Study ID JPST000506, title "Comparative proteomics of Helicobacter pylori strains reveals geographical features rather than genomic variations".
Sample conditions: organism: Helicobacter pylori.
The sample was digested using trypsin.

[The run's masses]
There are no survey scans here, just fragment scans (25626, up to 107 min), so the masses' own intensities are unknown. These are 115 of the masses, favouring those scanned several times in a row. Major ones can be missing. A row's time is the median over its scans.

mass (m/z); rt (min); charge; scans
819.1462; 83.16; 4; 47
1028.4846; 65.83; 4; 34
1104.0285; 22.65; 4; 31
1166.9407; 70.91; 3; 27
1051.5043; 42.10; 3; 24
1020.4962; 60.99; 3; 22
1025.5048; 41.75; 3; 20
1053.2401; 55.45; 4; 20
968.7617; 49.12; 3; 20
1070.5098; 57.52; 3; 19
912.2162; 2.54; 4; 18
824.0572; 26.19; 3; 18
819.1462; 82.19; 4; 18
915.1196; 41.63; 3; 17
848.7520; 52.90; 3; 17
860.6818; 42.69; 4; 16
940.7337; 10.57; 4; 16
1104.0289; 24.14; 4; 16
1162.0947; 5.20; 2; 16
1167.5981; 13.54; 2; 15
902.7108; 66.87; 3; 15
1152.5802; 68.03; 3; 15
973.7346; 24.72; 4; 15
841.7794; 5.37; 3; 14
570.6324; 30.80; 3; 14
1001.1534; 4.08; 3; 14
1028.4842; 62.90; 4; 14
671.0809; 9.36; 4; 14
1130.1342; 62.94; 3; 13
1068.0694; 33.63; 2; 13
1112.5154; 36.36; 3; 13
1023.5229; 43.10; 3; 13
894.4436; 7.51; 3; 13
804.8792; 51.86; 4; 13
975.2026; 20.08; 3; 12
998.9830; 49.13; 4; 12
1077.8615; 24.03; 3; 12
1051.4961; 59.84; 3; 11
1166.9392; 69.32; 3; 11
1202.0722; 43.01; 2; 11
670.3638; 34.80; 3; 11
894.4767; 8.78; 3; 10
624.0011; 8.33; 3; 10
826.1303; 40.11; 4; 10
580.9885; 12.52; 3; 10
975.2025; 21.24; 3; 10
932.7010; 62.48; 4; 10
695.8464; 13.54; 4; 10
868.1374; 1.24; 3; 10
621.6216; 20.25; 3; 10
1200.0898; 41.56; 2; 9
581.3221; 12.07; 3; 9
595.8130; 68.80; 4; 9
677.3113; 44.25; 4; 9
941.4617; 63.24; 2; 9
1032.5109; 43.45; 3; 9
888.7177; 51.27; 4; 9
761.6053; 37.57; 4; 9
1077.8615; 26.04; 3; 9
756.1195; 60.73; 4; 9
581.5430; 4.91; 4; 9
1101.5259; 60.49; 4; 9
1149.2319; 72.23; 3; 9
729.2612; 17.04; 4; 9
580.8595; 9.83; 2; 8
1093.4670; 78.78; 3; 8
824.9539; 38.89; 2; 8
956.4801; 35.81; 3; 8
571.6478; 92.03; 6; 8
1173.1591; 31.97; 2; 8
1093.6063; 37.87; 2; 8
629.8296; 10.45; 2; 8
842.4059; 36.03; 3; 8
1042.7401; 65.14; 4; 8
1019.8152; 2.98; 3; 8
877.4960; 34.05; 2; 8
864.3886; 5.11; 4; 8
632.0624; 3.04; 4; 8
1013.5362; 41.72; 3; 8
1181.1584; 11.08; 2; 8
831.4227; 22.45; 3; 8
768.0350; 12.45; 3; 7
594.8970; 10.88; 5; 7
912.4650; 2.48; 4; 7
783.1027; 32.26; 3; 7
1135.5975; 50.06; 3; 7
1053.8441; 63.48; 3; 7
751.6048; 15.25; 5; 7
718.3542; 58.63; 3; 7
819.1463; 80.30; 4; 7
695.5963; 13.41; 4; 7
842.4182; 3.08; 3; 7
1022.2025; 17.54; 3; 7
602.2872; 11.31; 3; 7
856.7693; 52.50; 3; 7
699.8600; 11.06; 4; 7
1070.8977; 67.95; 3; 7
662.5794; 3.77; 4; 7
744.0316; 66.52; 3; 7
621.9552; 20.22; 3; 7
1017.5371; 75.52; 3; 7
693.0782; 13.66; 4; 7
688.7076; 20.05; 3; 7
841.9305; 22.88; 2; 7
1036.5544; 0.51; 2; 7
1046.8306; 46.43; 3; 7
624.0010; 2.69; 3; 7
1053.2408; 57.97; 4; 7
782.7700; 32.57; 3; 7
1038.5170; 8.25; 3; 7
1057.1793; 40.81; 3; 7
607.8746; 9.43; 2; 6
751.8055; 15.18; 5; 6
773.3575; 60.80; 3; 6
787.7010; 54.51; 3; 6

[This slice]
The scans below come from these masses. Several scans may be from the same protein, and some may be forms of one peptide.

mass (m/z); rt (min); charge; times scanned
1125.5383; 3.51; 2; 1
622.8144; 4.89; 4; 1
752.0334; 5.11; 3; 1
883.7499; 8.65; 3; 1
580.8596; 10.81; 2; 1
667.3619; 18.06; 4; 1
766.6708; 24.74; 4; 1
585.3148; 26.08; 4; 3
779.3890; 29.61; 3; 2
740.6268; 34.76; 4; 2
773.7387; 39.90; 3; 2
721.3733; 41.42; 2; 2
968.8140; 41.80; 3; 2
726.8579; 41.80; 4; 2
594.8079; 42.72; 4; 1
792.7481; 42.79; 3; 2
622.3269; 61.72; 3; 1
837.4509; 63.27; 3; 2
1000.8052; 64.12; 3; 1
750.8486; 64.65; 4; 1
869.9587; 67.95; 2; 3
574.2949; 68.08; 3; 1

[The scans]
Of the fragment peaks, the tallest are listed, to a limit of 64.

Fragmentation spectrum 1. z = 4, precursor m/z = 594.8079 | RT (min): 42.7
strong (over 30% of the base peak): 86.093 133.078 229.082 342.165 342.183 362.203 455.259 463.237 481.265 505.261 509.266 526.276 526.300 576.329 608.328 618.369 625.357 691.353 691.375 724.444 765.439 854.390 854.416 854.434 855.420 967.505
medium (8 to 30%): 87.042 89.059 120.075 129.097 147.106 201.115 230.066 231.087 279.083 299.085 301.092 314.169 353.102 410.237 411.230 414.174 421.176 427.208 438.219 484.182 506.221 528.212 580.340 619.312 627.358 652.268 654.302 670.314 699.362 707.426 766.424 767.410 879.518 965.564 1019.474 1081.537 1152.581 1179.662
Interpretation: (cam)-GNLLAVVLADNSANLYDITSQK
Certainty: 50%
Other possibilities: something unlisted, 50%
Source protein: Plasminogen-binding protein PgbB (pgbB, O25534), if the peptide is right
Ion assignments: b3 at 342.18, y3 at 362.20, b4 at 455.26, LYDI internal at 505.26, NLYD internal at 506.22, b5-NH3 at 509.27, b5 at 526.30, y5 at 576.33, b6-NH3 at 608.33, b6 at 625.36, y6 at 691.35, b7 at 724.44, y7 at 854.43, y8 at 967.51, y9 at 1081.54, y10 at 1152.58

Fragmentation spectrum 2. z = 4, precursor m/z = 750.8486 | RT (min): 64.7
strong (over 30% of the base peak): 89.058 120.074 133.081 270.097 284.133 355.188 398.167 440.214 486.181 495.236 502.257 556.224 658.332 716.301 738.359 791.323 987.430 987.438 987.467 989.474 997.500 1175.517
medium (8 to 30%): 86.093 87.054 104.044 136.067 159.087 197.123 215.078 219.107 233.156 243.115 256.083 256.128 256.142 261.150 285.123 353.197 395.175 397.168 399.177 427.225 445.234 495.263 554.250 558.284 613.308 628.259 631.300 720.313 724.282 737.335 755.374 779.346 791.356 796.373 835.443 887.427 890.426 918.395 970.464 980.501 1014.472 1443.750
Interpretation: LFPWNPIEPWYPGDLGMPVC(cam)EGPGGSK
Certainty: 90%
Source protein: Formamidase (amiF, O25836)
Ion assignments: imm(L/I) at 86.09, imm(N) at 87.05, y6-NH3++ at 243.12, y5-H2O at 427.23, y5 at 445.23, y6 at 502.26, y7 at 631.30, b5 at 658.33, PWYPGD internal at 716.30, b6-NH3 at 738.36, b6 at 755.37, y16++ at 779.35, y8 at 791.32, b8-NH3 at 980.50, y10 at 987.47, b8 at 997.50, y12 at 1175.52

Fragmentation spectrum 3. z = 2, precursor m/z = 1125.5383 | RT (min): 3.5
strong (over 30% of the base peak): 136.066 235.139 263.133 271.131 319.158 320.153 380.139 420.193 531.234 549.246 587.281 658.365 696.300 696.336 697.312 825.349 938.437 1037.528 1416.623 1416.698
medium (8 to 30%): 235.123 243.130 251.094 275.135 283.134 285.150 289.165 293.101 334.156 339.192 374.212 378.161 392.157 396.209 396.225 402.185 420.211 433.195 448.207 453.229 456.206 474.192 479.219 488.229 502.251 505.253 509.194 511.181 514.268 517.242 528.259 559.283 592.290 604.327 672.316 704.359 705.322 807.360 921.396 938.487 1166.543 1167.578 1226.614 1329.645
Interpretation: VYGLNGVMSYEVLEFETGDK
Certainty: 90%
Source protein: ATP synthase subunit alpha (atpA, P55987)
Ion assignments: a2 at 235.14, b2 at 263.13, y3 at 319.16, b3 at 320.15, FET internal at 378.16, SYE internal at 380.14, y4 at 420.21, MSYE internal at 511.18, y5-H2O at 531.23, y5 at 549.25, b6-NH3 at 587.28, y6 at 696.30, y7-H2O at 807.36, y7 at 825.35, y8-NH3 at 921.40, y8 at 938.44, y9 at 1037.53, y10 at 1166.54, y11 at 1329.65, y12 at 1416.62

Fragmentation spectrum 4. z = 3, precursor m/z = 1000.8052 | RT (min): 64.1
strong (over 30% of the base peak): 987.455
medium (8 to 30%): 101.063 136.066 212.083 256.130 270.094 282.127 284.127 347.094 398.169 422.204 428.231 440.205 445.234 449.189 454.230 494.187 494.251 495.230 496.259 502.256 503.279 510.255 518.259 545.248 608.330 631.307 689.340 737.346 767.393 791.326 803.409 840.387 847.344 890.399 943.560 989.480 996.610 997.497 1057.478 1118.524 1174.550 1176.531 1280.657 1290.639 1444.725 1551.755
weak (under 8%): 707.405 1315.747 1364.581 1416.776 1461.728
Same neutral mass as scan 2, at another charge. The peaks in common include scan 2's b8, y5, y6, y7, y8 and y10.
Interpretation: LFPWNPIEPWYPGDLGMPVC(cam)EGPGGSK
Certainty: 90%
Source protein: Formamidase (amiF, O25836)
Ion assignments: y5 at 445.23, PWNP internal at 495.23, y6 at 502.26, FPWN internal at 545.25, y7 at 631.31, y8 at 791.33, y9 at 890.40, y10 at 987.46, b8 at 997.50, b10 at 1280.66

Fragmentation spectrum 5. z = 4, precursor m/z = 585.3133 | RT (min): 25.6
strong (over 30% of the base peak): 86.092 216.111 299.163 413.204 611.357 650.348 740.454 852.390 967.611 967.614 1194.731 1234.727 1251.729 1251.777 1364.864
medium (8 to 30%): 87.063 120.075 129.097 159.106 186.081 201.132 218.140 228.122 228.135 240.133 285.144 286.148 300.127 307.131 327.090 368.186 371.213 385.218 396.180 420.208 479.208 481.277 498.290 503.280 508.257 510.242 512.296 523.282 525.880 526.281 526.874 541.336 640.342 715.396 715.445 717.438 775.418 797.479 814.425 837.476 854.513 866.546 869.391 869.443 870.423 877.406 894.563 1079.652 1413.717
Interpretation: unknown

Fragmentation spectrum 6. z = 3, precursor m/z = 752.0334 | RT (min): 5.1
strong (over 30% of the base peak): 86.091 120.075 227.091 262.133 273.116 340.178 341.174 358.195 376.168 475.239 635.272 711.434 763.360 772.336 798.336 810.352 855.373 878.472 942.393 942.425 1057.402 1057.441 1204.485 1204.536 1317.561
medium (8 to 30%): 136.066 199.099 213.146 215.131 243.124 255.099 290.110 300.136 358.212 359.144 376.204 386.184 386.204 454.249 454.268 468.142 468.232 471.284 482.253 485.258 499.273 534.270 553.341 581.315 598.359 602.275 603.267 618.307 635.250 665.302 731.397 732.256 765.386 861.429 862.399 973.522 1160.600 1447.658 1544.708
Interpretation: GTNLIVLPELFDSGYC(cam)VNDK
Certainty: 99%
Source protein: a variant or close relative of Carbon-nitrogen hydrolase family protein (EC574_00595, A0A438ZPH8)
Ion assignments: y2 at 262.13, b3 at 273.12, b4 at 386.20, y4 at 475.24, b5-NH3 at 482.25, b6-NH3 at 581.32, b6 at 598.36, PELFD internal at 602.28, y5 at 635.27, b7 at 711.43, y13++ at 772.34, y6 at 798.34, y7 at 855.37, y8 at 942.39, y9 at 1057.44, y10 at 1204.49, y11 at 1317.56

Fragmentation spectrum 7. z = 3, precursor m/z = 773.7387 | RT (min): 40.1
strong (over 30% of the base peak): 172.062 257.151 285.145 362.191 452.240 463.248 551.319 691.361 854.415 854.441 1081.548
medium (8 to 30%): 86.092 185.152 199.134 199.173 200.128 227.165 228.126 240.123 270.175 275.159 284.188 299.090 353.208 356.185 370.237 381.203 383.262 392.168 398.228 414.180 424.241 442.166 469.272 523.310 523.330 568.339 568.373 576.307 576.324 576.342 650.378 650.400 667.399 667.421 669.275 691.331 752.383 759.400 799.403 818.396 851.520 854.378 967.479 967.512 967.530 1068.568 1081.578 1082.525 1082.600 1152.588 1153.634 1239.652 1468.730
Interpretation: GNLLAVVLADNSANLYDITSQK
Certainty: 99%
Source protein: Plasminogen-binding protein PgbB (pgbB, O25534)
Ion assignments: LAVV internal at 383.26, y4 at 463.25, b5 at 469.27, b6-NH3 at 551.32, b6 at 568.34, y5 at 576.34, b7-NH3 at 650.38, b7 at 667.42, y6 at 691.36, y15-NH3++ at 818.40, b9 at 851.52, y7 at 854.42, y8 at 967.51, y9 at 1081.55, y10 at 1152.59

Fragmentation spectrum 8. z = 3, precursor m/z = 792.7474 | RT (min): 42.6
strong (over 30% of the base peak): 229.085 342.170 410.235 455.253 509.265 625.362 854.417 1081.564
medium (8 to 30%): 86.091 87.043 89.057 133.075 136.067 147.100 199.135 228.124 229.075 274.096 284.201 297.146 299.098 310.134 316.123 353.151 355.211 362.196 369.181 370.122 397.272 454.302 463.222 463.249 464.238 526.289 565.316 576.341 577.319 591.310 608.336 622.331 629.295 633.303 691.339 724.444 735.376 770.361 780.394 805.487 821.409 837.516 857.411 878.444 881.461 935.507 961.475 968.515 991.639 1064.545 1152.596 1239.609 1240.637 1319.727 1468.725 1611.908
Relative to scan 7, the neutral mass is about 57.03 Da heavier. The peaks in common include scan 7's y4, y5, y7, y9 and y10. Moved by the same mass: scan 7's b5 to 526.29, b6 to 625.36, b7 to 724.44.
Interpretation: (cam)-GNLLAVVLADNSANLYDITSQK
Certainty: 75%
Other possibilities: something unlisted, 25%
Source protein: Plasminogen-binding protein PgbB (pgbB, O25534), if the peptide is right
Ion assignments: b3 at 342.17, y3 at 362.20, b4 at 455.25, y4 at 463.25, b5-NH3 at 509.27, b5 at 526.29, y5 at 576.34, b6-NH3 at 608.34, b6 at 625.36, b7 at 724.44, y14++ at 770.36, b8 at 837.52, y7 at 854.42, y18++ at 961.48, y9-NH3 at 1064.55, y9 at 1081.56, y10 at 1152.60, y11 at 1239.61

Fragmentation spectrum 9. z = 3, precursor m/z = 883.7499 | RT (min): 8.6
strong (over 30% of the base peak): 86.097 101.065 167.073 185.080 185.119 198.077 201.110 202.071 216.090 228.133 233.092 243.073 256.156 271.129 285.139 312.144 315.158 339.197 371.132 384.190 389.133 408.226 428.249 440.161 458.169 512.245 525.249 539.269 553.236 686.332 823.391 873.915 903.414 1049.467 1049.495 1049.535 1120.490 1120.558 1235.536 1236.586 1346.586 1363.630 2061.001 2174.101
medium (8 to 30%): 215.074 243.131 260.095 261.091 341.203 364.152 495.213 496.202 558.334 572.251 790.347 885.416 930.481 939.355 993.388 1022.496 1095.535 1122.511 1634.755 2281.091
Interpretation: EMQSLSNILNGVQDAPEHFMFNK
Certainty: 99%
Source protein: Biopolymer transporter (exbB2, A0A1A9H7V2)
Ion assignments: imm(L/I) at 86.10, a2 at 233.09, b2 at 261.09, b3-H2O at 371.13, y3 at 408.23, LSNI internal at 428.25, b4-H2O at 458.17, y8++ at 525.25, y4 at 539.27, y5 at 686.33, b7 at 790.35, y6 at 823.39, y15++ at 873.92, b8-H2O at 885.42, b8 at 903.41, y18-NH3++ at 1022.50, y8 at 1049.50, y10 at 1235.54, y11-NH3 at 1346.59, y11 at 1363.63, y18 at 2061.00, y19 at 2174.10

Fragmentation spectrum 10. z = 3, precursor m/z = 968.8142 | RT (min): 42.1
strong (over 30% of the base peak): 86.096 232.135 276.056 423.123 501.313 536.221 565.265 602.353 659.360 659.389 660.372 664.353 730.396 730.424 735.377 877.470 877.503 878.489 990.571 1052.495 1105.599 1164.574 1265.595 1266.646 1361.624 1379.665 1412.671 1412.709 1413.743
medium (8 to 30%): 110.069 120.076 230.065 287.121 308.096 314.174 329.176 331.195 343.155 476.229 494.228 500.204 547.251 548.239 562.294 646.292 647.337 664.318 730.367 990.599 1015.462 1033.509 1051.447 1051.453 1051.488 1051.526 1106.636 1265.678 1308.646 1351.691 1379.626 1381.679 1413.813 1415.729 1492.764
Interpretation: ENIHAVASNDLSGAIFC(cam)DLFAGTGIVGR
Certainty: 99%
Source protein: site-specific DNA-methyltransferase (adenine-specific) (F7218_04120, A0A7K1P049)
Ion assignments: imm(L/I) at 86.10, imm(H) at 110.07, a3 at 329.18, b4-H2O at 476.23, b4 at 494.23, y5 at 501.31, IFC(cam)D internal at 536.22, b5-NH3 at 548.24, b5 at 565.27, y6 at 602.35, b13-NH3++ at 646.29, y7 at 659.39, b6 at 664.35, y8 at 730.42, b7 at 735.38, y9 at 877.50, y10 at 990.57, y20-NH3++ at 1033.51, b10 at 1051.49, y11 at 1105.60, b11 at 1164.57, b13 at 1308.65, b14-H2O at 1361.62, b14 at 1379.67, y13 at 1412.71, b15 at 1492.76

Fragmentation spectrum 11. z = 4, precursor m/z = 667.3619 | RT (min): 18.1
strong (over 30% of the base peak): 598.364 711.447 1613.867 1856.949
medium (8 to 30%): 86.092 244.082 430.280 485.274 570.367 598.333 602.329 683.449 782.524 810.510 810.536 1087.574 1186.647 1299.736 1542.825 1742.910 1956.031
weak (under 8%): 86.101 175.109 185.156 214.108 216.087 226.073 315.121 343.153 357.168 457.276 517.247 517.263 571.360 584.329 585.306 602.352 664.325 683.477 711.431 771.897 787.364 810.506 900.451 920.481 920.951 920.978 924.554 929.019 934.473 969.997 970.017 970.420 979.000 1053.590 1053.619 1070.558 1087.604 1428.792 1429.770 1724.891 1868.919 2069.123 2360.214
Interpretation: RLGSAILVNEANELVGILSDGDVRR
Certainty: 99%
Source protein: KpsF/GutQ family sugar-phosphate isomerase (HG562_07070, A0AAE7PK64)
Ion assignments: y3 at 430.28, b5 at 485.27, a6 at 570.37, y5-H2O at 584.33, y5-NH3 at 585.31, b6 at 598.36, y5 at 602.33, a7 at 683.45, b7 at 711.45, a8 at 782.52, y7-NH3 at 787.36, b8 at 810.51, y8-NH3 at 900.45, y17-NH3++ at 920.48, y17-NH3++ isotope at 920.98, b9 at 924.55, y18-NH3++ at 970.00, b10 at 1053.62, y10-NH3 at 1070.56, y10 at 1087.57, y11 at 1186.65, y12 at 1299.74, y13 at 1428.79, y14 at 1542.83, y15 at 1613.87, y16-H2O at 1724.89, y16 at 1742.91, y17 at 1856.95, y18 at 1956.03, y19 at 2069.12

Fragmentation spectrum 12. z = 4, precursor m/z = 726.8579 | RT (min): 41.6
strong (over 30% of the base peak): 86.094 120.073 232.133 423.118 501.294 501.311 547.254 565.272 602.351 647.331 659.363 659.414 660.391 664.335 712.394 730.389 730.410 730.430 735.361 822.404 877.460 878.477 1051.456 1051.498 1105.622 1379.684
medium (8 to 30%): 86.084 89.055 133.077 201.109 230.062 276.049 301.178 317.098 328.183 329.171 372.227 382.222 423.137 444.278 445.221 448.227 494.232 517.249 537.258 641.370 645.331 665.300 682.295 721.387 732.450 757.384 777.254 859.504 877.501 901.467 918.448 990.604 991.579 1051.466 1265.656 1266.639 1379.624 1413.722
Same neutral mass as scan 10, in a different charge state. The peaks in common include that scan's b5, b7, b10, y5, y6, y8, y9 and y11.
Interpretation: ENIHAVASNDLSGAIFC(cam)DLFAGTGIVGR
Certainty: 90%
Source protein: site-specific DNA-methyltransferase (adenine-specific) (F7218_04120, A0A7K1P049)
Ion assignments: imm(L/I) at 86.09, b4 at 494.23, y5 at 501.31, b10-H2O++ at 517.25, b5-H2O at 547.25, b5 at 565.27, y6 at 602.35, y7-H2O at 641.37, b6 at 664.34, y8-H2O at 712.39, y8 at 730.43, b7 at 735.36, b8 at 822.40, y9 at 877.50, b9-H2O at 918.45, b10 at 1051.47, y11 at 1105.62, b14 at 1379.62, y27-NH3++ at 1379.68

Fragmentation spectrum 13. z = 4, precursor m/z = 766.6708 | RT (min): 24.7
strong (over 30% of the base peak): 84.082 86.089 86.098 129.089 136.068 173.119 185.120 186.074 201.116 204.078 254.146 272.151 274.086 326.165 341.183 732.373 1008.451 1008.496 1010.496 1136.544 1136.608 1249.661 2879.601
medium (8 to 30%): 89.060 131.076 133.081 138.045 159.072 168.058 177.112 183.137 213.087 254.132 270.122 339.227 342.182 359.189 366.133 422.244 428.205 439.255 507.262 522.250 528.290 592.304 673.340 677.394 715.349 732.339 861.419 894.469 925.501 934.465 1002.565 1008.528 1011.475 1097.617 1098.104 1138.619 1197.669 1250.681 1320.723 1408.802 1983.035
Interpretation: LASLSASIKPLDLYALSAIKFEPISMER
Certainty: 90%
Source protein: 1-deoxy-D-xylulose 5-phosphate reductoisomerase (dxr, P56139)
Ion assignments: imm(K-NH3) at 84.08, imm(L/I) at 86.10, b3-H2O at 254.15, PLDL internal at 439.26, y6-NH3 at 715.35, y6 at 732.37, y7 at 861.42, y16-H2O++ at 925.50, y8 at 1008.50, y10 at 1249.66, y11 at 1320.72, y17 at 1983.04, y26 at 2879.60

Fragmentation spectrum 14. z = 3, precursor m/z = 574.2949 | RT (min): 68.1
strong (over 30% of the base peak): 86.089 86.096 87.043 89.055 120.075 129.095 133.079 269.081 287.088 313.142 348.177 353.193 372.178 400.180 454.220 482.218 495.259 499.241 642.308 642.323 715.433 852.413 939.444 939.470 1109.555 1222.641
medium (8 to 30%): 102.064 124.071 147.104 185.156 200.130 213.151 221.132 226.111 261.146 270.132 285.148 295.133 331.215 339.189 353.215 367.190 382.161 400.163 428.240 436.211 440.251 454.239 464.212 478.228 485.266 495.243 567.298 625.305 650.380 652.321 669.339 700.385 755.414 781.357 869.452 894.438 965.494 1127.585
Interpretation: DGNLVIGLSN(-nh3)IFFSNK
Certainty: 70%
Other possibilities: something unlisted, 30%
Source protein: Protein disulfide-isomerase DsbK (dsbK, A0A7K1NYD7), if the peptide is right
Ion assignments: imm(L/I) at 86.10, b4 at 400.18, y4-NH3 at 478.23, b5-NH3 at 482.22, y4 at 495.26, y5-NH3 at 625.31, y5 at 642.32, b7-NH3 at 652.32, y6 at 755.41, y7 at 852.41, y8 at 939.47, y10 at 1109.56, y11 at 1222.64

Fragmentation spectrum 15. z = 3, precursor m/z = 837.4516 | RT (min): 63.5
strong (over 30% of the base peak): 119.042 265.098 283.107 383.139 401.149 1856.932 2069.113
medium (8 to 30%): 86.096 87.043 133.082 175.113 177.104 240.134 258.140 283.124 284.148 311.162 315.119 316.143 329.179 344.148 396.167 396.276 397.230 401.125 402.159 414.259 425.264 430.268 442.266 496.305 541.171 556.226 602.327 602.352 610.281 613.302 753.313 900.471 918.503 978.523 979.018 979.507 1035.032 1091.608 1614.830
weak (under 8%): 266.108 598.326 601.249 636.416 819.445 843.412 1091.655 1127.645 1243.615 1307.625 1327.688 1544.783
Against scan 11, this peptide measures about 156.09 Da lighter. The peaks in common include that scan's y5, y17 and y19.
Interpretation: LGSAILVNEANELVGILSDGDVRR
Certainty: 90%
Source protein: KpsF/GutQ family sugar-phosphate isomerase (HG562_07070, A0AAE7PK64)
Ion assignments: imm(L/I) at 86.10, b3-H2O at 240.13, b3 at 258.14, b4 at 329.18, b5 at 442.27, y5 at 602.33, b7-H2O at 636.42, y8-NH3 at 900.47, y18++ at 978.52, y20++ at 1091.61, y17 at 1856.93, y19 at 2069.11

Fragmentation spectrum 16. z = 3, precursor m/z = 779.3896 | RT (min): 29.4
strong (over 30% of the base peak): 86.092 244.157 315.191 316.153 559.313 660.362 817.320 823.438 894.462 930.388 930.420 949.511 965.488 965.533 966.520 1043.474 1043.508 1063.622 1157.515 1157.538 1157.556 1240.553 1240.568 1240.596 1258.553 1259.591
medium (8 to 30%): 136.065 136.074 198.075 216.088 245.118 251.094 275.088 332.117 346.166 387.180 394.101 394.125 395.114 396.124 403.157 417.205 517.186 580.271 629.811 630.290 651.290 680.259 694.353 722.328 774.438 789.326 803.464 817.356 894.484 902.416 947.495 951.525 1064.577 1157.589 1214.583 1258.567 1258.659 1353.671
Interpretation: (pyro)-QYGANYHLLNTIAAYTPFAPK
Certainty: 99%
Source protein: site-specific DNA-methyltransferase (adenine-specific) (F7218_04120, A0A7K1P049)
Ion assignments: imm(Y) at 136.07, b3 at 332.12, b4 at 403.16, y5 at 559.31, y6 at 660.36, b6 at 680.26, a7 at 789.33, b7 at 817.32, y7 at 823.44, y8 at 894.46, b8 at 930.42, y9-H2O at 947.50, y9 at 965.49, b9 at 1043.51, b10 at 1157.54, b11-H2O at 1240.57, b11 at 1258.57, b12-H2O at 1353.67

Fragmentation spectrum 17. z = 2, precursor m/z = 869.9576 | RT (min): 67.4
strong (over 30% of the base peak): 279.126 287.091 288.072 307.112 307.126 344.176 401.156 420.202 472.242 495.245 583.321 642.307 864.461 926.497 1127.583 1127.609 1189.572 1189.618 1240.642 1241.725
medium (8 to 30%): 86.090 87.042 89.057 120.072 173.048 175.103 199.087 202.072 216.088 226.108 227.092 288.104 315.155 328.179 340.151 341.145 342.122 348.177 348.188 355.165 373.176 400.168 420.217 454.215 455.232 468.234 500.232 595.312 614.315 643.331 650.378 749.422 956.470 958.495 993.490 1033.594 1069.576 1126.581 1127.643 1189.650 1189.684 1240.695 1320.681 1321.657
Interpretation: DGNLVIGLSNIFFSNK picked at isotope +1
Certainty: 45%
Other possibilities: DGNLVIGLSNIFFSDK, 15%; something unlisted, 40%
Source protein: Protein disulfide-isomerase DsbK (dsbK, A0A7K1NYD7), if the peptide is right
Ion assignments for the first candidate: y3 at 348.19, b6-NH3 at 595.31, y8 at 956.47, y9 at 1069.58, y10 at 1126.58, y10 isotope at 1127.58

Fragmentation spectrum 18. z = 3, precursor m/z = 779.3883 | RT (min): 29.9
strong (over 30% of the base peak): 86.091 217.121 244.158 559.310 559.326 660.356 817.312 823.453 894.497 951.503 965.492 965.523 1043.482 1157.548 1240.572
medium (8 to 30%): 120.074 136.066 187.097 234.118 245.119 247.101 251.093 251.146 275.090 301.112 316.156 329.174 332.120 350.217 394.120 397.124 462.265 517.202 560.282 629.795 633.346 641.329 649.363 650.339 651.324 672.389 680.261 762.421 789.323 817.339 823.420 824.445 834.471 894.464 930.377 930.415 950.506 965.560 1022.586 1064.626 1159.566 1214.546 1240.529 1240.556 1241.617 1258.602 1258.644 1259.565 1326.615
The same precursor as scan 16. Recurring here: that scan's b3, b6, b7, b8, b10, y5, y7 and y8.
Interpretation: (pyro)-QYGANYHLLNTIAAYTPFAPK
Certainty: 99%
Source protein: site-specific DNA-methyltransferase (adenine-specific) (F7218_04120, A0A7K1P049)
Ion assignments: b3 at 332.12, y4 at 462.27, b5 at 517.20, y5 at 559.33, b11++ at 629.80, b6 at 680.26, b7 at 817.34, y7 at 823.42, y8 at 894.46, b8 at 930.42, y9 at 965.52, b9 at 1043.48, b10 at 1157.55, b11-H2O at 1240.57, b11 at 1258.60

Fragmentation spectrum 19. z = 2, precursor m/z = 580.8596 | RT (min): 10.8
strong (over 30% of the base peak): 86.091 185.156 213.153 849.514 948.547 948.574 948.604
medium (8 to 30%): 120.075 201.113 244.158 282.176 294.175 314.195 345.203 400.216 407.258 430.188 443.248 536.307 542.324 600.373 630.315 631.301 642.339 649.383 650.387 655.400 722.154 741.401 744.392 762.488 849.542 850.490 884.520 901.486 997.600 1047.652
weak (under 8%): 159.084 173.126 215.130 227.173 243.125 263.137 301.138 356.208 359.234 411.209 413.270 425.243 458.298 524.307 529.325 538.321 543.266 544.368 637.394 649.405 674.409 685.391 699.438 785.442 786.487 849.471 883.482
Interpretation: IVVSILEIFK
Certainty: 99%
Source protein: Small ribosomal subunit protein uS8 (rpsH, P66621)
Ion assignments: y3 at 407.26, SILE internal at 443.25, y4 at 536.31, y5 at 649.38, y6 at 762.49, y7 at 849.51, b8-H2O at 849.54, y8 at 948.57, y9 at 1047.65

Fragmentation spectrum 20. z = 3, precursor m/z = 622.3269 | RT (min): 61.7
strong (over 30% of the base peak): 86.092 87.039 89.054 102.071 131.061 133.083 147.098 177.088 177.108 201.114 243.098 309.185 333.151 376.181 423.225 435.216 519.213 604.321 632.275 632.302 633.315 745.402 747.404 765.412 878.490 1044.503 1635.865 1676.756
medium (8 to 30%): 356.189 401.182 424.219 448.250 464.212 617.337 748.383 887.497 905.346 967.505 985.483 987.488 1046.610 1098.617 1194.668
Interpretation: (cam)-FQDALINQIQTIFEK
Certainty: 70%
Other possibilities: something unlisted, 30%
Source protein: Neuraminyllactose-binding hemagglutinin (BB468_07300, A0AB36S200), if the peptide is right
Ion assignments: b2 at 333.15, INQ internal at 356.19, y3 at 423.23, b4 at 519.21, y10++ at 617.34, b5 at 632.30, b6 at 745.40, y6-H2O at 747.40, y6-NH3 at 748.38, y6 at 765.41, y7 at 878.49, b8 at 987.49

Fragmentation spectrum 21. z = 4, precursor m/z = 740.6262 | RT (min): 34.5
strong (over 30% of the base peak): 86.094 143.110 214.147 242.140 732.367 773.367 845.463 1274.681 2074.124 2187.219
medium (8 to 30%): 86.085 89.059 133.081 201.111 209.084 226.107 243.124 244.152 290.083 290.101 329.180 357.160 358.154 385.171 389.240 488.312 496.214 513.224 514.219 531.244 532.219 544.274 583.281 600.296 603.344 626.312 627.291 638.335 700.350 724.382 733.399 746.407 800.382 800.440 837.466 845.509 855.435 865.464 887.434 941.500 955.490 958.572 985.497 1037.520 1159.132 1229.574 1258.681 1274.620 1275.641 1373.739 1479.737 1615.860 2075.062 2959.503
Interpretation: unassigned

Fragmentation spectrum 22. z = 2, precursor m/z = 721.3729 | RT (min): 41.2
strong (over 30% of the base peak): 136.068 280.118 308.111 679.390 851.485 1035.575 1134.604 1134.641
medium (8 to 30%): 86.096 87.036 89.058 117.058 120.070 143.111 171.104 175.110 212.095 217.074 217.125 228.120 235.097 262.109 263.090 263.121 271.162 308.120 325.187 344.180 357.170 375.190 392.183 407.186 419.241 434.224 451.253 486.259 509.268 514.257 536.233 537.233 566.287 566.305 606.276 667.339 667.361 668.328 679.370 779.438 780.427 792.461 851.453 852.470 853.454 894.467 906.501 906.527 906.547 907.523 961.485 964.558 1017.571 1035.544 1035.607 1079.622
Interpretation: (cam)-SYVENILFMLR
Certainty: 70%
Other possibilities: something unlisted, 30%
Source protein: Citrate synthase (gltA, Q9ZN37), if the peptide is right
Ion assignments: imm(L/I) at 86.10, b2 at 308.12, YVE internal at 392.18, b3 at 407.19, y3 at 419.24, y8-H2O++ at 509.27, b4 at 536.23, y4 at 566.31, y5 at 679.39, y6 at 792.46, y7 at 906.53, y8-H2O at 1017.57, y8 at 1035.58, y9 at 1134.64

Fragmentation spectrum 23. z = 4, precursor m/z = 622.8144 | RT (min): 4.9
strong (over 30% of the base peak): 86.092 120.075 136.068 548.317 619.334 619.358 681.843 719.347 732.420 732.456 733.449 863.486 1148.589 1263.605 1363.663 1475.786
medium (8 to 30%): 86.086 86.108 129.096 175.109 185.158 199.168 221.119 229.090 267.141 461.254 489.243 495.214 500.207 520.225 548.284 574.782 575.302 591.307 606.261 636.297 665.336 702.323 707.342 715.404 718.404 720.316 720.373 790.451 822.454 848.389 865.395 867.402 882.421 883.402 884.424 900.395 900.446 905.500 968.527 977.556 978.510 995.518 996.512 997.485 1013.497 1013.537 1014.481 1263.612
Interpretation: FFNNITYLIVDGNNMIASTGKR
Certainty: 45%
Other possibilities: FFNNITYIIVDGNNMIASTGKR, 45%
Source protein: Plasminogen-binding protein PgbB (pgbB, O25534)
Ion assignments for the first candidate: y5 at 548.32, y6 at 619.36, y13++ at 681.84, y7-NH3 at 715.40, b6-H2O at 719.35, y8 at 863.49, b7-H2O at 882.42, b7-NH3 at 883.40, b8-H2O at 995.52, b8 at 1013.50, y11 at 1148.59, y12 at 1263.61, y14 at 1475.79

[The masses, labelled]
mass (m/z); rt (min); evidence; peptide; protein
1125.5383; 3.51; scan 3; VYGLNGVMSYEVLEFETGDK; atpA
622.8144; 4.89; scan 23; FFNNITYLIVDGNNMIASTGKR (I or L uncertain); pgbB
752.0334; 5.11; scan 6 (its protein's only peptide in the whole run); GTNLIVLPELFDSGYC(cam)VNDK; a variant or close relative of Carbon-nitrogen hydrolase family protein (A0A438ZPH8) (rests on one peptide)
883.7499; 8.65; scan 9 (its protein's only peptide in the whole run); EMQSLSNILNGVQDAPEHFMFNK; exbB2 (rests on one peptide)
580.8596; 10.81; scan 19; IVVSILEIFK; rpsH
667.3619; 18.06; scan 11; RLGSAILVNEANELVGILSDGDVRR; KpsF/GutQ family sugar-phosphate isomerase (A0AAE7PK64)
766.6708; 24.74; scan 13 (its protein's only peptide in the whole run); LASLSASIKPLDLYALSAIKFEPISMER; dxr (rests on one peptide)
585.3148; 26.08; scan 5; unknown; -
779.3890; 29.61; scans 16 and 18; (pyro)-QYGANYHLLNTIAAYTPFAPK; site-specific DNA-methyltransferase (adenine-specific) (A0A7K1P049)
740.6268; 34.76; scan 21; unknown; -
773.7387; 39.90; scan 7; GNLLAVVLADNSANLYDITSQK; pgbB
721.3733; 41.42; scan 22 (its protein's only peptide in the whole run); (cam)-SYVENILFMLR (uncertain); gltA, if the peptide is right (rests on one peptide)
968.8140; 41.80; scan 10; ENIHAVASNDLSGAIFC(cam)DLFAGTGIVGR; site-specific DNA-methyltransferase (adenine-specific) (A0A7K1P049)
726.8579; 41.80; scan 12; ENIHAVASNDLSGAIFC(cam)DLFAGTGIVGR; site-specific DNA-methyltransferase (adenine-specific) (A0A7K1P049)
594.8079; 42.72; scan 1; (cam)-GNLLAVVLADNSANLYDITSQK (only a guess); pgbB, if the peptide is right
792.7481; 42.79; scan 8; (cam)-GNLLAVVLADNSANLYDITSQK (uncertain); pgbB, if the peptide is right
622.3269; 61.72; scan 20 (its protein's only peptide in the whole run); (cam)-FQDALINQIQTIFEK (uncertain); Neuraminyllactose-binding hemagglutinin (A0AB36S200), if the peptide is right (rests on one peptide)
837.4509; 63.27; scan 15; LGSAILVNEANELVGILSDGDVRR; KpsF/GutQ family sugar-phosphate isomerase (A0AAE7PK64)
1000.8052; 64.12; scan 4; LFPWNPIEPWYPGDLGMPVC(cam)EGPGGSK; amiF
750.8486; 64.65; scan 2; LFPWNPIEPWYPGDLGMPVC(cam)EGPGGSK; amiF
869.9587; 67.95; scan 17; DGNLVIGLSNIFFSNK picked at isotope +1 (only a guess); dsbK, if the peptide is right
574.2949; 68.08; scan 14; DGNLVIGLSN(-nh3)IFFSNK (uncertain); dsbK, if the peptide is right

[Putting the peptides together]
- Scans 7 and 23: 2 peptides of Plasminogen-binding protein PgbB (pgbB, O25534). These scans cover residues 162-183 and 242-263 of its 542 residues. Scans 1 and 8 may belong here too.
- Scans 10, 12, 16 and 18: 2 peptides of site-specific DNA-methyltransferase (adenine-specific) (F7218_04120, A0A7K1P049). These scans cover residues 16-43 and 215-235 of its 327 residues.
- Scans 11 and 15: 2 peptides of KpsF/GutQ family sugar-phosphate isomerase (HG562_07070, A0AAE7PK64). These scans cover residues 235-259 of its 329 residues.